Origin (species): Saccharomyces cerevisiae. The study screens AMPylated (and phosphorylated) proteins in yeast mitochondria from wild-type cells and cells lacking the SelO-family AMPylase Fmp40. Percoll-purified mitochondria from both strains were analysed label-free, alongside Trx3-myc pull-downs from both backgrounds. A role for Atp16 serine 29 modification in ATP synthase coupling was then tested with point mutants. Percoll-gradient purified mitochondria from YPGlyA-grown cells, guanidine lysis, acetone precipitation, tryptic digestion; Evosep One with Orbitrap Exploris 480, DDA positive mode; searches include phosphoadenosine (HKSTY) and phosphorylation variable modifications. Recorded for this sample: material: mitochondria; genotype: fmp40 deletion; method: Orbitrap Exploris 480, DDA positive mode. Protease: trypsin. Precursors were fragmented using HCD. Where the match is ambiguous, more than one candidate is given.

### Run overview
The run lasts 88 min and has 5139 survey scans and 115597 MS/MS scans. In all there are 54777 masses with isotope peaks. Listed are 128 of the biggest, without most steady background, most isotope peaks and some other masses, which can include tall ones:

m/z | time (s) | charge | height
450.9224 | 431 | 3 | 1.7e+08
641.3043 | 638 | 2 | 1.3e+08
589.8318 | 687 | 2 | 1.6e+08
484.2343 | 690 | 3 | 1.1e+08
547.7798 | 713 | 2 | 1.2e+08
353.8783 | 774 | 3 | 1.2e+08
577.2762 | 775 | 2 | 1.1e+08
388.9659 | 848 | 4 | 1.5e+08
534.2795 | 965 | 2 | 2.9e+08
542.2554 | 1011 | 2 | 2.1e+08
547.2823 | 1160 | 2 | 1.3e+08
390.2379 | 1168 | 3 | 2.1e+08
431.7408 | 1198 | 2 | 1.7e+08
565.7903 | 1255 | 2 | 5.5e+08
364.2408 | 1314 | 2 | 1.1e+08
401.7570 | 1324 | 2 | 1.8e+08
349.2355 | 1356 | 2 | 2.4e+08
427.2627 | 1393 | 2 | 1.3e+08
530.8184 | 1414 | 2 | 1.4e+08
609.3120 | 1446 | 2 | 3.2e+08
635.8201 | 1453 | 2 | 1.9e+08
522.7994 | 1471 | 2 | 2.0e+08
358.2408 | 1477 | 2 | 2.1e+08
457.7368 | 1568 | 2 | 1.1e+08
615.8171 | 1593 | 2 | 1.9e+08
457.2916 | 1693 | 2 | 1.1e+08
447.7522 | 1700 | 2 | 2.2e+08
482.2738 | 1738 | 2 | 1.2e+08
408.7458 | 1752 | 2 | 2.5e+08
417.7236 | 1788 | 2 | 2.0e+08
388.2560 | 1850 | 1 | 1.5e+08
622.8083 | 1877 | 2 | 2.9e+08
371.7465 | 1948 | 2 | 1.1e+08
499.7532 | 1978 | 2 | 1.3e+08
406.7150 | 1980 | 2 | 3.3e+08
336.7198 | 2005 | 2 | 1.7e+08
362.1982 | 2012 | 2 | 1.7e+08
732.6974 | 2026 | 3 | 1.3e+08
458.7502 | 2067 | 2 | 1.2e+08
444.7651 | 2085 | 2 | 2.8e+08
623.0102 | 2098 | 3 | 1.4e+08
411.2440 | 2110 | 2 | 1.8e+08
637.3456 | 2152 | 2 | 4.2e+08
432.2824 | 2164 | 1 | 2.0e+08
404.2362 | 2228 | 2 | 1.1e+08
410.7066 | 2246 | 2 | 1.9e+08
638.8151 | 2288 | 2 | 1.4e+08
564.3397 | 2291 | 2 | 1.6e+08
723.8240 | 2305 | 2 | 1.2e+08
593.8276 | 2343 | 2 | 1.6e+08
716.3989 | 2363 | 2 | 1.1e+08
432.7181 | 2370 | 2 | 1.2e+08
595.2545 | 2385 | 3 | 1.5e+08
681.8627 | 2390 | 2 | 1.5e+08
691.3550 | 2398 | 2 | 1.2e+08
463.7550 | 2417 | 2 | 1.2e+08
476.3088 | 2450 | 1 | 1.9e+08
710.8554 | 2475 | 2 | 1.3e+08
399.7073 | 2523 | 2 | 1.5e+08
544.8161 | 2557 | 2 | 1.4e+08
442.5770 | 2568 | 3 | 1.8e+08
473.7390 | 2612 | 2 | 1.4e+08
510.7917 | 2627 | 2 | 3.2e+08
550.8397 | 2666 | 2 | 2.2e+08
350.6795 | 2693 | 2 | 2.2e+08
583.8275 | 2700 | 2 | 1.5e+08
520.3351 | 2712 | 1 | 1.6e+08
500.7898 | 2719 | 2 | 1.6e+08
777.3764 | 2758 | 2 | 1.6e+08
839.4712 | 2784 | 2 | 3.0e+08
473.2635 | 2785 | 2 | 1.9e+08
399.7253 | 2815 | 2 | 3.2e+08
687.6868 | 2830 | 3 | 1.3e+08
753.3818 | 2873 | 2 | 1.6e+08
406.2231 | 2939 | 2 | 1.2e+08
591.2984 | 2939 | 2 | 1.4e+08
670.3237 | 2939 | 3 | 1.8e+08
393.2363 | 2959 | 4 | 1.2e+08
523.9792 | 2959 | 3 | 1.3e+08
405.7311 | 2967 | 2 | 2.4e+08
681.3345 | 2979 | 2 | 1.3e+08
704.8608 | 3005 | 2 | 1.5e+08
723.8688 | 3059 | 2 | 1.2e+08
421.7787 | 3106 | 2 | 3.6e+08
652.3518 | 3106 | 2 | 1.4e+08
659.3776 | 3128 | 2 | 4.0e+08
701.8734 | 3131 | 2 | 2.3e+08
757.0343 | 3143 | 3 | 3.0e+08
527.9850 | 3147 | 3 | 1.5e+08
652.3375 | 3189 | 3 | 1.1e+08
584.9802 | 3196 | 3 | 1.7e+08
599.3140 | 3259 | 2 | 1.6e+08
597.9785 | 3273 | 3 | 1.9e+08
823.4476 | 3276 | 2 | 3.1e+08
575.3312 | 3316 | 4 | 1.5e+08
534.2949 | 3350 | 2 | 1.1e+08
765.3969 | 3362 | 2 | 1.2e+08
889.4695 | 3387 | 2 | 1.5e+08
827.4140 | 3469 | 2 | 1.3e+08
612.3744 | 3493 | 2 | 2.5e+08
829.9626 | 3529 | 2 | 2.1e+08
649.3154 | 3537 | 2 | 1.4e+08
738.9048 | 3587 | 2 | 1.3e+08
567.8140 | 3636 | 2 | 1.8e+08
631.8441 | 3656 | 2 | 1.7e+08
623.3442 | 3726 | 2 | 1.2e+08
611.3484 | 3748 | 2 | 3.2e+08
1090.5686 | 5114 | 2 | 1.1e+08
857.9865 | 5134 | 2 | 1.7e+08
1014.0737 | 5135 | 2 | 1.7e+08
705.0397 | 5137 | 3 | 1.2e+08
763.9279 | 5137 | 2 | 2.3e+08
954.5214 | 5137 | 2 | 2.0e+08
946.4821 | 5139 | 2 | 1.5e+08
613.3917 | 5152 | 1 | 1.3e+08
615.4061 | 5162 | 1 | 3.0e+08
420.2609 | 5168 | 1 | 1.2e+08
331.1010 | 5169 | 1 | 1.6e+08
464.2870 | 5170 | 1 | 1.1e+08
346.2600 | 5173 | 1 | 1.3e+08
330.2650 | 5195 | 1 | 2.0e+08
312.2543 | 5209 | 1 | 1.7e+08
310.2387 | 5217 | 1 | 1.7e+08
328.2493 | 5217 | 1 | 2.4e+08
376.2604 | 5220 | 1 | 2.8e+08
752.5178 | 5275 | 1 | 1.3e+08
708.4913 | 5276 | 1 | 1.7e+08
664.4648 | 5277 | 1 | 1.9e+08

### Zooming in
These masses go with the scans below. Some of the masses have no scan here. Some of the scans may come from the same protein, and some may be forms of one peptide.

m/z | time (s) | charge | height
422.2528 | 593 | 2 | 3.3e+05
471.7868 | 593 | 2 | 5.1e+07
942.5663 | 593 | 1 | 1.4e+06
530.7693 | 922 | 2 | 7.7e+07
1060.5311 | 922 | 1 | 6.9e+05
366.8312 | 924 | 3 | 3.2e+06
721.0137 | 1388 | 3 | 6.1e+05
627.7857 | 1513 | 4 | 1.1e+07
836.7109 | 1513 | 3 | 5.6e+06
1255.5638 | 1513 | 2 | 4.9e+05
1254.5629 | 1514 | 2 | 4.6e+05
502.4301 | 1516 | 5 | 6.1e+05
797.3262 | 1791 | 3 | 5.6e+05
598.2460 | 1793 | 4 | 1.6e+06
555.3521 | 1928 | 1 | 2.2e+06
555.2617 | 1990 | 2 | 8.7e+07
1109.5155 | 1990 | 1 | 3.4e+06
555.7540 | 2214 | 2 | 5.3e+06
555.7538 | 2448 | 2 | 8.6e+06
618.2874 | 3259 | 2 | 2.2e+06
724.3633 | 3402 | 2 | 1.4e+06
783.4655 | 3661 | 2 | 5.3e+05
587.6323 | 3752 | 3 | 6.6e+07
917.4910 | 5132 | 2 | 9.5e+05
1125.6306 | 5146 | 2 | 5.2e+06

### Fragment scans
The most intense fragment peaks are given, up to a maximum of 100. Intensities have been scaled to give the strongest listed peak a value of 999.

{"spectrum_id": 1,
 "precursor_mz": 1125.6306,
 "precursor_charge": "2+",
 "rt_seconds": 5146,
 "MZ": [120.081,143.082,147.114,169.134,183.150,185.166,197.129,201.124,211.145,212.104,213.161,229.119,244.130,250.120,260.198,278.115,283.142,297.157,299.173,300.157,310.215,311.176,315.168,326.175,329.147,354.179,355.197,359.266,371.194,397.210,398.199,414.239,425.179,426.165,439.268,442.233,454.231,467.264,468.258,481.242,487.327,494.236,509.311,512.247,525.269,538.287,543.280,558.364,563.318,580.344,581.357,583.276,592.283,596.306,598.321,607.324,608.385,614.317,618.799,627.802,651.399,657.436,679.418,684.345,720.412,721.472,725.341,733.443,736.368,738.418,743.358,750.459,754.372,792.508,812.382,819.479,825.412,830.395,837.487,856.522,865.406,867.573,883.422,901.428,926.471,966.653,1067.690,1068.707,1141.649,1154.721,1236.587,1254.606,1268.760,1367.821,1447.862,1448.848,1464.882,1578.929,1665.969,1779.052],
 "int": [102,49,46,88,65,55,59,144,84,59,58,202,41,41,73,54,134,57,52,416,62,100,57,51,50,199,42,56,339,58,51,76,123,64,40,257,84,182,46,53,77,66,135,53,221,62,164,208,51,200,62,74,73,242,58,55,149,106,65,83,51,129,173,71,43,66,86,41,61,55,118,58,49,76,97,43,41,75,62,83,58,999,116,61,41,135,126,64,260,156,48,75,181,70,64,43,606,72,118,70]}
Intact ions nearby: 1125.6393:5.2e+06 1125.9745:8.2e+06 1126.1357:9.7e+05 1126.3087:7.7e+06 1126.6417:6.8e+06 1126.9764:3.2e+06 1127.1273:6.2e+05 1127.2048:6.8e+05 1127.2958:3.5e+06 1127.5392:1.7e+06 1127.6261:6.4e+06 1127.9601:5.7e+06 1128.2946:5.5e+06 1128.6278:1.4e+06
Peaks accounted for:
147.114,y1
260.198,y2
856.522,y8
1141.649,y11
1367.821,y13
1464.882,y14
278.115,b2
425.179,b3
1447.862,y14-17
250.120,a2
120.081,imm F
Proposed peptides: {"NYFLFTPLLPSTPVGTIELK": "90%"}
Protein: External NADH-ubiquinone oxidoreductase 1, mitochondrial (NDE1, P40215)

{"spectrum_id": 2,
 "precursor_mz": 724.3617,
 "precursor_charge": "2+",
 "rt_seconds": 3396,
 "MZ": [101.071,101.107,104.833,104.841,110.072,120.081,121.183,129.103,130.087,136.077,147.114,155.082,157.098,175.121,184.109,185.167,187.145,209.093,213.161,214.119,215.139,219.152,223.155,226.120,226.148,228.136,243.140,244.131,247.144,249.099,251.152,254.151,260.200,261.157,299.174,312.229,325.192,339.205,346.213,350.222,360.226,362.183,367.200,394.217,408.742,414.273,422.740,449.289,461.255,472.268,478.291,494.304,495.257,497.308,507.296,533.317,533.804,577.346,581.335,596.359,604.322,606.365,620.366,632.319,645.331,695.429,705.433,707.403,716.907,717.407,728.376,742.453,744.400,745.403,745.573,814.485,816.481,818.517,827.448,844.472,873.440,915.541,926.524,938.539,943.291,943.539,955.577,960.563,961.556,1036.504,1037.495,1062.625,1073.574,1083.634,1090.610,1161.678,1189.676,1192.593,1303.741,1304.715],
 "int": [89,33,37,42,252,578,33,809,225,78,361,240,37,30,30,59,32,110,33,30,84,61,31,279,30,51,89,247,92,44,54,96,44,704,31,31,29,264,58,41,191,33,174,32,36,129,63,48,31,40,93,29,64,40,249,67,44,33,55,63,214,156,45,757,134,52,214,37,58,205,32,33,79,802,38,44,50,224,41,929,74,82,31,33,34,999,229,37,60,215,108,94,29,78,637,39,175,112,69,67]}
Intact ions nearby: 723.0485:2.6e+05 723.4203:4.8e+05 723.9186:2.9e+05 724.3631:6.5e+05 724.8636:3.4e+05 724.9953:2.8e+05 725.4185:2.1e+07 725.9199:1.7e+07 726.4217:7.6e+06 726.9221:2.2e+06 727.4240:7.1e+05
Peaks accounted for:
147.114,y1
260.200,y2
494.304,y4
581.335,y5
744.400,y6
873.440,y7
1036.504,y8
1192.593,y10
645.331,y11(2+)
129.103,y1-18
130.087,y1-17
394.217,b5-18
228.136,a3
101.107,imm K
120.081,imm F
136.077,imm Y
Proposed peptides: {"GTPGVYEYSSFLK": "90%"}
Protein: External NADH-ubiquinone oxidoreductase 1, mitochondrial (NDE1, P40215)

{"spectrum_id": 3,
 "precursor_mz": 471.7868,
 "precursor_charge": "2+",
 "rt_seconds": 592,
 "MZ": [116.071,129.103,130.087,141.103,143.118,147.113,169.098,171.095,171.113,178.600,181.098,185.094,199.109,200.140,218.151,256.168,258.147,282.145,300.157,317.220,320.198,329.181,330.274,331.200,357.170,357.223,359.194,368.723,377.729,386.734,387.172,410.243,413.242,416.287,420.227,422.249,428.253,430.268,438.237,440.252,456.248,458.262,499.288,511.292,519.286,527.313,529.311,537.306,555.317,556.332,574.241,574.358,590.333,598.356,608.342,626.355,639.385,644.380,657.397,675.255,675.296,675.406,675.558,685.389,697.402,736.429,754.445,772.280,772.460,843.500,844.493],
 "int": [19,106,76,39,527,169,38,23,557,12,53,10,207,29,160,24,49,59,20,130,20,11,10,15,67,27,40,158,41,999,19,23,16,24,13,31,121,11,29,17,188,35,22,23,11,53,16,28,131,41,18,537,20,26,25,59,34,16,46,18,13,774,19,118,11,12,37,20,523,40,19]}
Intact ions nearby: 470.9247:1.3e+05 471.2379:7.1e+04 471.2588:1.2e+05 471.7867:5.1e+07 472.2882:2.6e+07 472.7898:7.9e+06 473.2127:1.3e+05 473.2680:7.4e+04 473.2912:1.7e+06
Peaks accounted for:
147.113,y1
218.151,y2
317.220,y3
416.287,y4
574.358,y6
675.406,y7
772.460,y8
386.734,y8(2+)
843.500,y9
422.249,y9(2+)
171.113,b2
626.355,b7
129.103,y1-18
130.087,y1-17
200.140,y2-18
657.397,y7-18
754.445,y8-18
377.729,y8-18(2+)
413.242,y9-18(2+)
608.342,b7-18
143.118,a2
598.356,a7
141.103,internal-AP-28
169.098,internal-AP
181.098,internal-PT-18
199.109,internal-PT
256.168,internal-GVV
258.147,internal-TGV
282.145,internal-PTT-18
300.157,internal-PTT
359.194,internal-TTGV
456.248,internal-PTTGV
555.317,internal-PTTGVV
Proposed peptides: {"VAPTTGVVAK": "99%"}
Protein: External NADH-ubiquinone oxidoreductase 1, mitochondrial (NDE1, P40215)

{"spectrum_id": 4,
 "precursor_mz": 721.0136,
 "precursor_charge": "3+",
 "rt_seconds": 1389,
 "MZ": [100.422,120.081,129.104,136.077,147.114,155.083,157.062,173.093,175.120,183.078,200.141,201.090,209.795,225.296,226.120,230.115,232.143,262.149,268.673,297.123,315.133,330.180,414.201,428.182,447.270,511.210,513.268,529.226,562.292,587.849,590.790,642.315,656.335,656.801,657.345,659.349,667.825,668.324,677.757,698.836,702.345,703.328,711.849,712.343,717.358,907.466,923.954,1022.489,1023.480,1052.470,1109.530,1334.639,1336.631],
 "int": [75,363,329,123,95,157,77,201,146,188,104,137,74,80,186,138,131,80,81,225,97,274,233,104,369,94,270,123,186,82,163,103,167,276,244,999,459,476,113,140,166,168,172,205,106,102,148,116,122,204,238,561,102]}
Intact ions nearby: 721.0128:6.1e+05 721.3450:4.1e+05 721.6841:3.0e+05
Peaks accounted for:
175.120,y1
447.270,y4
562.292,y5
659.349,y6
330.180,y6(2+)
907.466,y8
1022.489,y9
1109.530,y10
1334.639,y12
667.825,y12(2+)
717.358,y13(2+)
923.954,y17(2+)
201.090,b2
315.133,b3
642.315,y6-17
183.078,b2-18
297.123,b3-18
173.093,a2
226.120,internal-PQ
230.115,internal-TQ
414.201,internal-PSTQ
428.182,internal-PQSD
513.268,internal-PSTQV
529.226,internal-PQSDT
120.081,imm F
668.324,y12(2+) iso1
Proposed peptides: {"EANPSTQVPQSDTFPN[Deamidated]GSKR": "98%"}
Protein: External NADH-ubiquinone oxidoreductase 1, mitochondrial (NDE1, P40215)

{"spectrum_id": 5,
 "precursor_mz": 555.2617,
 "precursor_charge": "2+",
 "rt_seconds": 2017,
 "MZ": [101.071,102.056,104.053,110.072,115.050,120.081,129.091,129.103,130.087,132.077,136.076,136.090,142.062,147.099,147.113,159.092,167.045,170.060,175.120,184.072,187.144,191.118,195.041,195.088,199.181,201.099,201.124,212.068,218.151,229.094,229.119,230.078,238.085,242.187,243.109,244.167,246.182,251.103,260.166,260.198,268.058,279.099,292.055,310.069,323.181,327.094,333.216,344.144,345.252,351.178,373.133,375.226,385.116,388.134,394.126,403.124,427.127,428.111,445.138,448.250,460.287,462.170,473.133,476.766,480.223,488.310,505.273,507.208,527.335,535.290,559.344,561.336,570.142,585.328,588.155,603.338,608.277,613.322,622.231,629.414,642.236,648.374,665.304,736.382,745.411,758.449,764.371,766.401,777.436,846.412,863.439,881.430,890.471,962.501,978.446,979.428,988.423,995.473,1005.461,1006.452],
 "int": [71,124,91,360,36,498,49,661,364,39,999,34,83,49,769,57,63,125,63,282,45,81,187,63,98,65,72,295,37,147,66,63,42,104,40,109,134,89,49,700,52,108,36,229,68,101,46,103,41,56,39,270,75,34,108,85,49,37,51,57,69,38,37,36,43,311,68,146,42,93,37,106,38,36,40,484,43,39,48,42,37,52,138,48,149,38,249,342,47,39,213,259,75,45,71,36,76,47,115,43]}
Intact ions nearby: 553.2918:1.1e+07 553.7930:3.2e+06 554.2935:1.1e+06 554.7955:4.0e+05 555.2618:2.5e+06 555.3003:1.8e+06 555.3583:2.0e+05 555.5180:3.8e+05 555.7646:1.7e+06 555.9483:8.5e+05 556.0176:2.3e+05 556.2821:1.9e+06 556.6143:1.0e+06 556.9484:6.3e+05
Peaks accounted for:
147.113,y1
260.198,y2
375.226,y3
488.310,y4
603.338,y5
766.401,y6
881.430,y7
995.473,y8
229.094,b2
129.103,y1-18
130.087,y1-17
242.187,y2-18
585.328,y5-18
978.446,y8-17
212.068,b2-17
327.094,b3-17
201.099,a2
201.124,internal-DL-28
229.119,internal-DL
230.078,internal-ND
251.103,internal-DY-28
279.099,internal-DY
344.144,internal-DLD
394.126,internal-DYD
507.208,internal-DYDL
136.076,imm Y
Proposed peptides: {"NNDYDLDLK": "99%"}
Protein: External NADH-ubiquinone oxidoreductase 1, mitochondrial (NDE1, P40215)

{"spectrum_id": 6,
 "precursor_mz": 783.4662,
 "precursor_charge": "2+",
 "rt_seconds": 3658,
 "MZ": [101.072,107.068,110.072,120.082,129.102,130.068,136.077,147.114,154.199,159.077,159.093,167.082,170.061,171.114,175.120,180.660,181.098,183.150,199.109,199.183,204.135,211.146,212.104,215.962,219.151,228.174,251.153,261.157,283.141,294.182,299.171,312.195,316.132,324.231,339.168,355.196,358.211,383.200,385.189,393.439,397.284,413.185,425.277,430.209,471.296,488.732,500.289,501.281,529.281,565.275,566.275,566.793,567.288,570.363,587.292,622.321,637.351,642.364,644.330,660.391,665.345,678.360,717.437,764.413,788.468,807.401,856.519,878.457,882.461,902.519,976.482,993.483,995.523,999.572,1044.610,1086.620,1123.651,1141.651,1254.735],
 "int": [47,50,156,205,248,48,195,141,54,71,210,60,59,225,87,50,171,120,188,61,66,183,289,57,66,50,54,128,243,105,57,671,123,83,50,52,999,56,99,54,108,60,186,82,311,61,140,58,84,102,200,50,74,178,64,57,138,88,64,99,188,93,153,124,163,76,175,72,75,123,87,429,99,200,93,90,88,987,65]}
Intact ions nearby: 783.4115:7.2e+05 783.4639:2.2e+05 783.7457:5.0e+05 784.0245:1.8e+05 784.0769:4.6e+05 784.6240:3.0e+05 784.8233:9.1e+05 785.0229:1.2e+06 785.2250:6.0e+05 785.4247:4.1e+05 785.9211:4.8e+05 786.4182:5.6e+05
Against scan 1, this peptide measures about 684.33 Da lighter. Recurring here: that scan's y1, y8 and y11.
Peaks accounted for:
147.114,y1
660.391,y6
856.519,y8
1044.610,y10
1141.651,y11
1254.735,y12
199.109,b2
312.195,b3
425.277,b4
129.102,y1-18
1123.651,y11-18
181.098,b2-18
294.182,b3-18
171.114,a2
397.284,a4
324.231,internal-PLL
Proposed peptides: {"TPLLPSTPVGTIELK": "99%"}
Protein: External NADH-ubiquinone oxidoreductase 1, mitochondrial (NDE1, P40215)

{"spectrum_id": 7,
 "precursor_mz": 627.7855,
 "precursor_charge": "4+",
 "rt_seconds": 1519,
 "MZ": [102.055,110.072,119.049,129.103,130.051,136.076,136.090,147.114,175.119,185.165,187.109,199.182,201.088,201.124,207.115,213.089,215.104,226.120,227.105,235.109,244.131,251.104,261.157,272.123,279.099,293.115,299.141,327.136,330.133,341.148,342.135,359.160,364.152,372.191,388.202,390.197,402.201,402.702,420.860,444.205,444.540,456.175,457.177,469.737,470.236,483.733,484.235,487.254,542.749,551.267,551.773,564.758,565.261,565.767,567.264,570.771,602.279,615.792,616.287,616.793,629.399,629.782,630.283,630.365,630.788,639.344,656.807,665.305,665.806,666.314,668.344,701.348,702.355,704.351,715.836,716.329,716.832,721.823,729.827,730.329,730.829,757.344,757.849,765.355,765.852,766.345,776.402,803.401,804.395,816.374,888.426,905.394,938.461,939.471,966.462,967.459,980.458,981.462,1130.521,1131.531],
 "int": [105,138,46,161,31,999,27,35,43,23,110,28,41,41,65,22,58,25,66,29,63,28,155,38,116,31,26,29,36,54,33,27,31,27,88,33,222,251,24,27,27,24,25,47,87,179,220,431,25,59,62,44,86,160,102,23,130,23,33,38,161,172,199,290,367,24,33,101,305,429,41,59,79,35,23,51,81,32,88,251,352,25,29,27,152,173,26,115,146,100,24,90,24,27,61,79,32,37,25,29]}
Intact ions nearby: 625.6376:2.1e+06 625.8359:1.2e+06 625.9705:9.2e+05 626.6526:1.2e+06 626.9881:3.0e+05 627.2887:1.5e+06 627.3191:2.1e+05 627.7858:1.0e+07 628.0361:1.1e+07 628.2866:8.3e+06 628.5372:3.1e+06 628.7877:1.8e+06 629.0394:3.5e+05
Peaks accounted for:
147.114,y1
261.157,y2
390.197,y3
487.254,y4
244.131,y4(2+)
602.279,y5
701.348,y6
816.374,y7
567.264,b5
803.401,b7
402.201,b7(2+)
966.462,b8
483.733,b8(2+)
565.261,b9(2+)
629.782,b10(2+)
665.305,b11(2+)
729.827,b12(2+)
765.355,b13(2+)
129.103,y1-18
372.191,y3-18
938.461,a8
272.123,internal-AEA
330.133,internal-EAE
341.148,internal-PEN
364.152,internal-YEA
456.175,internal-YYE
102.055,imm E
110.072,imm H
136.076,imm Y
630.283,b10(2+) iso1
939.471,a8 iso1
Proposed peptides: {"RSHGEVHYYEAEAYDVDPENK": "99%"}
Protein: External NADH-ubiquinone oxidoreductase 1, mitochondrial (NDE1, P40215)

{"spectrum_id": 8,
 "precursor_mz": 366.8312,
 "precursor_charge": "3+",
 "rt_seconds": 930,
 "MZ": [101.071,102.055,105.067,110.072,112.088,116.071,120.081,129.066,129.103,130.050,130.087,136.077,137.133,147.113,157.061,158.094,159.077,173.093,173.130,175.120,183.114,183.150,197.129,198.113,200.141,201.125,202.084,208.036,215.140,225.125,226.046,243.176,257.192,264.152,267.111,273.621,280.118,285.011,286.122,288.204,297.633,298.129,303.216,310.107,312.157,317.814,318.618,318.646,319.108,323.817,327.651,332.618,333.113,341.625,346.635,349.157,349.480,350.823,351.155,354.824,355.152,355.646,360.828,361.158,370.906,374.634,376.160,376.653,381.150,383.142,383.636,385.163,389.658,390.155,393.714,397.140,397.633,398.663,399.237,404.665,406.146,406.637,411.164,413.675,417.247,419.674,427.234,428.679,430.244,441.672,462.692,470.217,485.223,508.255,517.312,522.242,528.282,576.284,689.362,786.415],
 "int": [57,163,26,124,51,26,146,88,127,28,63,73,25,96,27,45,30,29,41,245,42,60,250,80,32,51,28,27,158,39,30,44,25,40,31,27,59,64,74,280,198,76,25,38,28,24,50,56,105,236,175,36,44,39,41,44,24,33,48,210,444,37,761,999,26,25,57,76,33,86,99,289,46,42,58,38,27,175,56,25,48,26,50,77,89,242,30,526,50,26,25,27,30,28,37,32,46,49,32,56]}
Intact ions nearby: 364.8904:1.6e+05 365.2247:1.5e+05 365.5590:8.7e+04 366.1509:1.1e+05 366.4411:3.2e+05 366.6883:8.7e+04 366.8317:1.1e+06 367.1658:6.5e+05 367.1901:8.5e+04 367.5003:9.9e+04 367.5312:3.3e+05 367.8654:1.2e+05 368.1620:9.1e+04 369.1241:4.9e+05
Peaks accounted for:
175.120,y1
288.204,y2
417.247,y3
385.163,y6(2+)
428.679,y7(2+)
286.122,y7(3+)
485.223,y8(2+)
323.817,y8(3+)
158.094,y1-17
399.237,y3-18
528.282,y4-17
264.152,y4-18(2+)
376.160,y6-18(2+)
376.653,y6-17(2+)
419.674,y7-18(2+)
225.125,b2-18
312.157,b3-18
102.055,a1
215.140,a2
360.828,p-18(3+)
361.158,p-17(3+)
173.130,internal-IS-28
183.114,internal-IS-18
201.125,internal-IS
101.071,imm Q
112.088,imm R-17
Proposed peptides: {"EISDAQEIR, carrying a calcium ion in place of two protons (+37.947 Da) at an undetermined site": "90%"}
Protein: External NADH-ubiquinone oxidoreductase 1, mitochondrial (NDE1, P40215)

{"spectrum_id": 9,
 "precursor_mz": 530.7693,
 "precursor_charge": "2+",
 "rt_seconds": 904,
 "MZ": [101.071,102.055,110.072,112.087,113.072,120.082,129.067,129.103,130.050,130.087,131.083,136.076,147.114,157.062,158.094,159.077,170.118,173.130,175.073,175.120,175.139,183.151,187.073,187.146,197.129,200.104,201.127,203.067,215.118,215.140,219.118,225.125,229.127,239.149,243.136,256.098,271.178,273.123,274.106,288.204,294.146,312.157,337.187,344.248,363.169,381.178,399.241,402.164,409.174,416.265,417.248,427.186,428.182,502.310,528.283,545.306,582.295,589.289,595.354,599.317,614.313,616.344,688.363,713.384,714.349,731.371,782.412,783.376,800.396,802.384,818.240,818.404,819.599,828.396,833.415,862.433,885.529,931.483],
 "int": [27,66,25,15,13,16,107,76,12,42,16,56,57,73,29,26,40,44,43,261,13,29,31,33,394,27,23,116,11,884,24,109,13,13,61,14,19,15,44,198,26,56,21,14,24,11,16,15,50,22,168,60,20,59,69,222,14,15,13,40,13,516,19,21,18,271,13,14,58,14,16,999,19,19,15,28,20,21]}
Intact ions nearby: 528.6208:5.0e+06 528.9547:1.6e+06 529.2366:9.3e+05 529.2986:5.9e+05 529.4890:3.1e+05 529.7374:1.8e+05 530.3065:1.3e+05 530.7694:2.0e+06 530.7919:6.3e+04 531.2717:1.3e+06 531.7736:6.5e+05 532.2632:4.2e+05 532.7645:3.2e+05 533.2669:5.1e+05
Relative to scan 8, the neutral mass is about 37.95 Da lighter. The peaks in common include that scan's y1, y2 and y3.
Peaks accounted for:
175.120,y1
288.204,y2
417.248,y3
545.306,y4
616.344,y5
731.371,y6
818.404,y7
931.483,y8
243.136,b2
158.094,y1-17
271.178,y2-17
399.241,y3-18
528.283,y4-17
599.317,y5-17
714.349,y6-17
800.396,y7-18
225.125,b2-18
312.157,b3-18
427.186,b4-18
102.055,a1
215.140,a2
159.077,internal-DA-28
175.073,internal-SD-28
187.073,internal-DA
200.104,internal-AQ
203.067,internal-SD
274.106,internal-SDA
402.164,internal-SDAQ
101.071,imm Q
112.087,imm R-17
Proposed peptides: {"EISDAQEIR": "99%"}
Protein: External NADH-ubiquinone oxidoreductase 1, mitochondrial (NDE1, P40215)

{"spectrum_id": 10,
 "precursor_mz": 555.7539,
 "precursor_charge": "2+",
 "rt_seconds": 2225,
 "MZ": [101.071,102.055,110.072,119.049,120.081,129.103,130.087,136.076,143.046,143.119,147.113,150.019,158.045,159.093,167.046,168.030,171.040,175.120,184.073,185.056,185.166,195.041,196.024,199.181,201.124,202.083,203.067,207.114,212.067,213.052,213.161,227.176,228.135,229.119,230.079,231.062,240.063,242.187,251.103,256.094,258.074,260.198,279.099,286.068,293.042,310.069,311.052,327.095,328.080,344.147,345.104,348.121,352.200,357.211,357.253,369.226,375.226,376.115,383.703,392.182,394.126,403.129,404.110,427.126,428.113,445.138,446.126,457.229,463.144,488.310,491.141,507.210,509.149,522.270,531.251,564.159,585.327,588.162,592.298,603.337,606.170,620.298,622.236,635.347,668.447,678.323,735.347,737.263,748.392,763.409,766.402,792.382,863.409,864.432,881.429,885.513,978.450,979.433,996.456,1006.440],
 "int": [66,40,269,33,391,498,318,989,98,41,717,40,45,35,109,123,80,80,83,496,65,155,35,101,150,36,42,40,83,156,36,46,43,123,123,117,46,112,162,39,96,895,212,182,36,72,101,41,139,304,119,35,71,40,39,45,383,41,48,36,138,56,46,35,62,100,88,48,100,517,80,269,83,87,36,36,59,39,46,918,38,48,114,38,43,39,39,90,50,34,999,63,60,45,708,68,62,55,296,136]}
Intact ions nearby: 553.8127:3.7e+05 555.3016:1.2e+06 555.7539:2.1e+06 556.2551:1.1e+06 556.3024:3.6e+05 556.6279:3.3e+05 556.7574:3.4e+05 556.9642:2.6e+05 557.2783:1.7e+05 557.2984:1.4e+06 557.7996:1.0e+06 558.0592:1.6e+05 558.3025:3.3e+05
Relative to scan 5, this peptide measures about 0.98 Da heavier. Shared peaks include scan 5's y1, y2, y3, y4, y5, y6 and y7. Moved by the same mass: that scan's b2 to 230.079, y8 to 996.456.
Peaks accounted for:
147.113,y1
260.198,y2
375.226,y3
488.310,y4
603.337,y5
766.402,y6
383.703,y6(2+)
881.429,y7
996.456,y8
230.079,b2
345.104,b3
129.103,y1-18
130.087,y1-17
242.187,y2-18
357.211,y3-18
585.327,y5-18
748.392,y6-18
978.450,y8-18
979.433,y8-17
212.067,b2-18
213.052,b2-17
327.095,b3-18
328.080,b3-17
491.141,b4-17
606.170,b5-17
202.083,a2
201.124,internal-DL-28
203.067,internal-N[Deamidated]D-28
229.119,internal-DL
231.062,internal-N[Deamidated]D
251.103,internal-DY-28
279.099,internal-DY
344.147,internal-DLD
392.182,internal-YDL
394.126,internal-N[Deamidated]DY
457.229,internal-DLDL
507.210,internal-DYDL
136.076,imm Y
Proposed peptides: {"NN[Deamidated]DYDLDLK": "90%", "N[Deamidated]NDYDLDLK": "5%"}
Protein: External NADH-ubiquinone oxidoreductase 1, mitochondrial (NDE1, P40215)

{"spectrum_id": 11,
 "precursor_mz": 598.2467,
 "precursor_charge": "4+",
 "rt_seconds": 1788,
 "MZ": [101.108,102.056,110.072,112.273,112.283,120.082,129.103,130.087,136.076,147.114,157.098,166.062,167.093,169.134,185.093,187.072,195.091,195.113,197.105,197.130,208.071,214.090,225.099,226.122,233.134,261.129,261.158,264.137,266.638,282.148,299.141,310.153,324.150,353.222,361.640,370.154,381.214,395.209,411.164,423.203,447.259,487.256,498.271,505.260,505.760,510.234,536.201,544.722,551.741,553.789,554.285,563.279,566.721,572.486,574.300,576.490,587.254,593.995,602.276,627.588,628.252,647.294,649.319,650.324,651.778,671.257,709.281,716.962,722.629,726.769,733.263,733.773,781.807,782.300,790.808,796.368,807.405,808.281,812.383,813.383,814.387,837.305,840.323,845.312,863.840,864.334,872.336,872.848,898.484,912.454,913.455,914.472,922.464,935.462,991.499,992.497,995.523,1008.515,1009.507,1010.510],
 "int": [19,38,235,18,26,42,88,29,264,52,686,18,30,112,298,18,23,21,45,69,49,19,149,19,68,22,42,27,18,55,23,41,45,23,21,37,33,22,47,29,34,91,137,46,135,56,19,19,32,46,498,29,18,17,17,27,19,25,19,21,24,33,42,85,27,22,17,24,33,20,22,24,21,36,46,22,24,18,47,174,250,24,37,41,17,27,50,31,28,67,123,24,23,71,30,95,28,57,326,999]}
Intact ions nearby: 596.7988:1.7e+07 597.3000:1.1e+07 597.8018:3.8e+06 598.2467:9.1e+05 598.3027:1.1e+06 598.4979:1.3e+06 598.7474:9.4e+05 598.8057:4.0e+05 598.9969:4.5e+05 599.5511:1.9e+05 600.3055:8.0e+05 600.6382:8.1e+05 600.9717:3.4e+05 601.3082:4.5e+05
Against scan 7, the neutral mass is about 118.16 Da lighter. Recurring here: that scan's y1, y2, y4 and y5.
Peaks accounted for:
147.114,y1
261.158,y2
487.256,y4
602.276,y5
544.722,y9(2+)
709.281,y12(2+)
790.808,y13(2+)
872.336,y14(2+)
627.588,y15(3+)
722.629,y18(3+)
576.490,y19(4+)
225.099,b2
411.164,b4
510.234,b5
647.294,b6
324.150,b6(2+)
551.741,b9(2+)
587.254,b10(2+)
651.778,b11(2+)
845.312,b14(2+)
129.103,y1-18
130.087,y1-17
837.305,y7-17
536.201,y9-17(2+)
781.807,y13-18(2+)
782.300,y13-17(2+)
863.840,y14-17(2+)
197.105,a2
593.995,p-17(4+)
423.203,internal-HGEV
101.108,imm K
102.056,imm E
110.072,imm H
136.076,imm Y
Proposed peptides: {"SHGEVHYYEAEAYDVDPENK + a calcium ion in place of two protons (+37.947 Da) (site open)": "90%"}
Protein: External NADH-ubiquinone oxidoreductase 1, mitochondrial (NDE1, P40215)

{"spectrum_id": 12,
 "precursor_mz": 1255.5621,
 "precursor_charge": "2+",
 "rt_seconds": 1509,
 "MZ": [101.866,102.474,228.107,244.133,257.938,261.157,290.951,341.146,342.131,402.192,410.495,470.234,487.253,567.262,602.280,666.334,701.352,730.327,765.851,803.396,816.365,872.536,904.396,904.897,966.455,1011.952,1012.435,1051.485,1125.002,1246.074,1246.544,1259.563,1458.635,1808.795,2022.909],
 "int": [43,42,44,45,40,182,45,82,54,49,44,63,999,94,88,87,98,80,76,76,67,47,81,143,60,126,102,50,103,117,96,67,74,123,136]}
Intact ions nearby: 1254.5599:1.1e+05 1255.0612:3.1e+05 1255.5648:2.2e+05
Peaks accounted for:
261.157,y2
487.253,y4
602.280,y5
701.352,y6
816.365,y7
567.262,b5
666.334,b6
803.396,b7
966.455,b8
1458.635,b12
904.396,b15(2+)
244.133,y2-17
470.234,y4-17
341.146,internal-PEN
342.131,internal-DPE
904.897,b15(2+) iso1
Proposed peptides: {"RSHGEVHYYEAEAYDVDPENK via the M+2 peak": "99%"}
Protein: External NADH-ubiquinone oxidoreductase 1, mitochondrial (NDE1, P40215)

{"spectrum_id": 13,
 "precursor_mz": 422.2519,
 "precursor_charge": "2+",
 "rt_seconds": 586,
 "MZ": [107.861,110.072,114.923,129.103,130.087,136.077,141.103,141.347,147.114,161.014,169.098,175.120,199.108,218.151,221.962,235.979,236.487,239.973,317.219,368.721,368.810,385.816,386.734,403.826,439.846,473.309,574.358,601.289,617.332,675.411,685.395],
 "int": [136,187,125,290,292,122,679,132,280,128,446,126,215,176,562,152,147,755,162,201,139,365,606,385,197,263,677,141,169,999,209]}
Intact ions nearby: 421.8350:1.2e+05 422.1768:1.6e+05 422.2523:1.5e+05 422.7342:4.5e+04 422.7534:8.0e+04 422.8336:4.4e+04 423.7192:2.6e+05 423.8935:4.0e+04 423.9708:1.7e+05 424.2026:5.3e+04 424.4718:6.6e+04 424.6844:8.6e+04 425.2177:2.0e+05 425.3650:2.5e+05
Compared with scan 3, the neutral mass is about 99.07 Da lighter. The two peak together, so the shorter may have broken off the longer in the ion source. Shared peaks include that scan's y1, y2, y3, y6, y7 and y8(2+).
Peaks accounted for:
147.114,y1
218.151,y2
317.219,y3
473.309,y5
574.358,y6
675.411,y7
386.734,y8(2+)
169.098,b2
129.103,y1-18
130.087,y1-17
141.103,a2
199.108,internal-PT
Proposed peptides: {"APTTGVVAK": "99%"}
Protein: External NADH-ubiquinone oxidoreductase 1, mitochondrial (NDE1, P40215)

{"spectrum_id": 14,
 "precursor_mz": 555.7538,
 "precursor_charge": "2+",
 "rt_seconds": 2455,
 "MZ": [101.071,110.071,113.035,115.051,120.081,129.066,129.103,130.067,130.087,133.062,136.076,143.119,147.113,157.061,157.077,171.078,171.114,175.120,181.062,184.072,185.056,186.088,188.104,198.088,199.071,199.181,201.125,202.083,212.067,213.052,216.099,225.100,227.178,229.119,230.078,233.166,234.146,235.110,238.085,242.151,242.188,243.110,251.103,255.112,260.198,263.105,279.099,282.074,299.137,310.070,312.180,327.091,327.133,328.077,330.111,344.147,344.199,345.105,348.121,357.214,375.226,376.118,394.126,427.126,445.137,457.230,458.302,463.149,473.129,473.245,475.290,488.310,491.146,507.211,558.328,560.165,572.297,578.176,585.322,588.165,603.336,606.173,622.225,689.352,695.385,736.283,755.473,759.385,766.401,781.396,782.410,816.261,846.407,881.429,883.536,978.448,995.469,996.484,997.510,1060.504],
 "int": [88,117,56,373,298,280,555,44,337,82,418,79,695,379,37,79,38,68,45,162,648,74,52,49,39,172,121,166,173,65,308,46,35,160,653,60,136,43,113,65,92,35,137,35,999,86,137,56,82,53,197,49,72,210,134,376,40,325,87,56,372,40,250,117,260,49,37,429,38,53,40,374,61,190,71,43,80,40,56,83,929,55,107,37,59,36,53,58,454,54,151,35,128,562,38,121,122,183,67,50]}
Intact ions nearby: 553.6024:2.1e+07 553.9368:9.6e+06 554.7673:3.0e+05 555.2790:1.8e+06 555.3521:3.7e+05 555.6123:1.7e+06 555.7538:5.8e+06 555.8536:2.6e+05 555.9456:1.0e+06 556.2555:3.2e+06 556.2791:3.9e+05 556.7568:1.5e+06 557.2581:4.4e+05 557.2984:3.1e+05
The same precursor as scan 10, but 4 min later. A modification may sit on another residue here, which would move the fragments between the two sites. The peaks in common include that scan's b3, y1, y2, y3, y4, y5, y6 and y7.
Peaks accounted for:
147.113,y1
260.198,y2
375.226,y3
488.310,y4
603.336,y5
766.401,y6
881.429,y7
995.469,y8
230.078,b2
345.105,b3
736.283,b6
129.103,y1-18
130.087,y1-17
242.188,y2-18
357.214,y3-18
585.322,y5-18
978.448,y8-17
212.067,b2-18
213.052,b2-17
327.091,b3-18
328.077,b3-17
491.146,b4-17
606.173,b5-17
202.083,a2
201.125,internal-DL-28
229.119,internal-DL
251.103,internal-DY-28
279.099,internal-DY
344.147,internal-DLD
394.126,internal-DYD
457.230,internal-DLDL
507.211,internal-DYDL
136.076,imm Y
Proposed peptides: {"N[Deamidated]NDYDLDLK": "90%", "NN[Deamidated]DYDLDLK": "10%"}
Protein: External NADH-ubiquinone oxidoreductase 1, mitochondrial (NDE1, P40215)

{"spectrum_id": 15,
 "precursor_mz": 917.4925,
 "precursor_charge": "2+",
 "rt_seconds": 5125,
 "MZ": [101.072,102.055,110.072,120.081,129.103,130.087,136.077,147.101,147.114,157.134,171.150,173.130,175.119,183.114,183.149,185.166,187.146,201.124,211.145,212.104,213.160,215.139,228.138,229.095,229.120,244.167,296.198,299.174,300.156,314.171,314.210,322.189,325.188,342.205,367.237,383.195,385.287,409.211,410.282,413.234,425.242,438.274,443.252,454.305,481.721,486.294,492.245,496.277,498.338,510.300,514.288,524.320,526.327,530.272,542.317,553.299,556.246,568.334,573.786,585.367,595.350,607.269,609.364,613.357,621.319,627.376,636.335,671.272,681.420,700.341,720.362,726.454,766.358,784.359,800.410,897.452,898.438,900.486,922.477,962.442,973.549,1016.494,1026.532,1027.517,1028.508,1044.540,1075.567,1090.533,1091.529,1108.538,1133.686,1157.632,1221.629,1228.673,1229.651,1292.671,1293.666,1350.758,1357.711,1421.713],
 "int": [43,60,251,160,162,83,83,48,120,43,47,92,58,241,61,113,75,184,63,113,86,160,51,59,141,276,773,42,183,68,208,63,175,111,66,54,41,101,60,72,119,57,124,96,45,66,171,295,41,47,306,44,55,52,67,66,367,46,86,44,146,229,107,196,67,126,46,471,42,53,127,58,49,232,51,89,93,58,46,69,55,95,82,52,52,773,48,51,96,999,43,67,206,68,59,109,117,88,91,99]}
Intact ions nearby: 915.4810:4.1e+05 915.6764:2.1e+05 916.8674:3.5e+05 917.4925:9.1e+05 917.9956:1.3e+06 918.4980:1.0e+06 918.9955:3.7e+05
Peaks accounted for:
147.114,y1
409.211,y3
556.246,y4
671.272,y5
784.359,y6
897.452,y7
1108.538,y9
1221.629,y10
1292.671,y11
1421.713,y12
201.124,b2
314.210,b3
542.317,b5
613.357,b6
726.454,b7
129.103,y1-18
130.087,y1-17
492.245,y4-64
720.362,y6-64
766.358,y6-18
1044.540,y9-64
1090.533,y9-18
1091.529,y9-17
1157.632,y10-64
1357.711,y12-64
183.114,b2-18
296.198,b3-18
524.320,b5-18
595.350,b6-18
173.130,a2
585.367,a6
183.149,internal-LP-28
185.166,internal-LV-28
187.146,internal-TL-28
211.145,internal-LP
212.104,internal-PN
213.160,internal-LV
215.139,internal-TL
228.138,internal-NI
229.120,internal-VE
300.156,internal-VEA
314.171,internal-EAL
325.188,internal-LPN
342.205,internal-LVE
438.274,internal-LPNI
443.252,internal-TLVE
553.299,internal-PNILN[Deamidated]
700.341,internal-PNILN[Deamidated]M[Oxidation]
102.055,imm E
120.081,imm F
1293.666,y11 iso1
Proposed peptides: {"VTLVEALPNILN[Deamidated]M[Oxidation]FDK": "99%"}
Protein: External NADH-ubiquinone oxidoreductase 1, mitochondrial (NDE1, P40215)

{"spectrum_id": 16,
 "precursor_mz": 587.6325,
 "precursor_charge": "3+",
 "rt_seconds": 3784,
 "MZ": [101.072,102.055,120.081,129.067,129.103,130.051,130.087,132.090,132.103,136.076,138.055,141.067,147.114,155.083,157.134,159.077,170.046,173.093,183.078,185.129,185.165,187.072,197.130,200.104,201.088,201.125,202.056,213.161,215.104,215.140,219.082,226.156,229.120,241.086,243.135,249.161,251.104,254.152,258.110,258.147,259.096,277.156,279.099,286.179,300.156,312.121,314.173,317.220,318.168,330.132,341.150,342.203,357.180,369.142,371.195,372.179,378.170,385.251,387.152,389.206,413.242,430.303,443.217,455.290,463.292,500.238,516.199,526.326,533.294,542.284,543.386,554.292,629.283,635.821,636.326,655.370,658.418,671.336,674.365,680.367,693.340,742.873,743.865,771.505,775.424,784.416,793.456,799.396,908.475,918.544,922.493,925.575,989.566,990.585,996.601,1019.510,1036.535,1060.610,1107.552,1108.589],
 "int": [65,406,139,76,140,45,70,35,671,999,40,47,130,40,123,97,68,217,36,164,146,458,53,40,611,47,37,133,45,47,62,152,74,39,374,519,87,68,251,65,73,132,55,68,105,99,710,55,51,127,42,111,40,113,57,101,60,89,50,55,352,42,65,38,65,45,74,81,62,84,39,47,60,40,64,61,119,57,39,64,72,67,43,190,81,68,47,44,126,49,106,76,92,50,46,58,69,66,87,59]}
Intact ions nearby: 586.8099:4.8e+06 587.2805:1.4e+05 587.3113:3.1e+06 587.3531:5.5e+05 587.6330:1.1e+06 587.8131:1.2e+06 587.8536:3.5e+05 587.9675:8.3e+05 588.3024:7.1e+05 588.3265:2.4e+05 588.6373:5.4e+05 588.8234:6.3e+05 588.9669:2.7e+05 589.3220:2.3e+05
Peaks accounted for:
147.114,y1
533.294,y4
680.367,y5
793.456,y6
908.475,y7
1036.535,y8
1107.552,y9
554.292,y9(2+)
635.821,y10(2+)
693.340,y11(2+)
742.873,y12(2+)
799.396,y13(2+)
277.156,b2
129.103,y1-18
130.087,y1-17
258.147,y2-18
775.424,y6-18
1019.510,y8-17
249.161,a2
357.180,internal-QDL
378.170,internal-VDY
101.072,imm Q
102.055,imm E
120.081,imm F
136.076,imm Y
Proposed peptides: {"YLVDYAQDLFKEEK": "99%"}
Protein: External NADH-ubiquinone oxidoreductase 1, mitochondrial (NDE1, P40215)
Likely interfering peptide: IAAM[Oxidation]IDILGIK [z=2] - b2 185.129, y3 317.220, y4 430.303, y5 543.386, y6 658.418, y7 771.505, y8 918.544, y10 1060.610

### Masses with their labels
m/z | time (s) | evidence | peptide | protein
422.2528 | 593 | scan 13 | APTTGVVAK | NDE1
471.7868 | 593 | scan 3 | VAPTTGVVAK | NDE1
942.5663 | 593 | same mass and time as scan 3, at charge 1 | VAPTTGVVAK | NDE1
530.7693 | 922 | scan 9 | EISDAQEIR | NDE1
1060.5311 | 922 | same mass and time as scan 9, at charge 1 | EISDAQEIR | NDE1
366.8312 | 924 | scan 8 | EISDAQEIR with a calcium ion in place of two protons (+37.947 Da) (unlocalised) | NDE1
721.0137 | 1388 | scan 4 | EANPSTQVPQSDTFPN[Deamidated]GSKR | NDE1
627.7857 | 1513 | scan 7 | RSHGEVHYYEAEAYDVDPENK | NDE1
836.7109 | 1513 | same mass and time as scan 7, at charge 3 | RSHGEVHYYEAEAYDVDPENK | NDE1
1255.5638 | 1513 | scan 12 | RSHGEVHYYEAEAYDVDPENK via the M+2 peak | NDE1
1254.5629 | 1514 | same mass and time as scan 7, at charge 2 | RSHGEVHYYEAEAYDVDPENK | NDE1
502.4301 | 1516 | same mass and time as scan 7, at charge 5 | RSHGEVHYYEAEAYDVDPENK | NDE1
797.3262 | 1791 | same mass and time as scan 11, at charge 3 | SHGEVHYYEAEAYDVDPENK with a calcium ion in place of two protons (+37.947 Da); the site is not settled | NDE1
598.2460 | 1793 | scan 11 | SHGEVHYYEAEAYDVDPENK + a calcium ion in place of two protons (+37.947 Da) (site open) | NDE1
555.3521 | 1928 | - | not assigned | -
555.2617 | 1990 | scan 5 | NNDYDLDLK | NDE1
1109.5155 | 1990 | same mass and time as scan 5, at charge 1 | NNDYDLDLK | NDE1
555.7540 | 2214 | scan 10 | NN[Deamidated]DYDLDLK (site uncertain) | NDE1
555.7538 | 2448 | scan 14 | N[Deamidated]NDYDLDLK (site uncertain) | NDE1
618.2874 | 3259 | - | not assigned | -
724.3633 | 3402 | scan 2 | GTPGVYEYSSFLK | NDE1
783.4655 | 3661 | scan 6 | TPLLPSTPVGTIELK | NDE1
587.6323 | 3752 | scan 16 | YLVDYAQDLFKEEK | NDE1
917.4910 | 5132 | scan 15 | VTLVEALPNILN[Deamidated]M[Oxidation]FDK | NDE1
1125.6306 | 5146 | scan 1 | NYFLFTPLLPSTPVGTIELK | NDE1

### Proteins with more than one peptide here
- Scans 1, 2, 3, 4, 5, 6, 7, 8, 9, 10, 11, 12, 13, 14, 15 and 16: 12 peptides of External NADH-ubiquinone oxidoreductase 1, mitochondrial (NDE1, P40215). These scans cover residues 51-60, 93-112, 145-164, 176-196, 206-214, 230-251 and 314-343 of its 560 residues.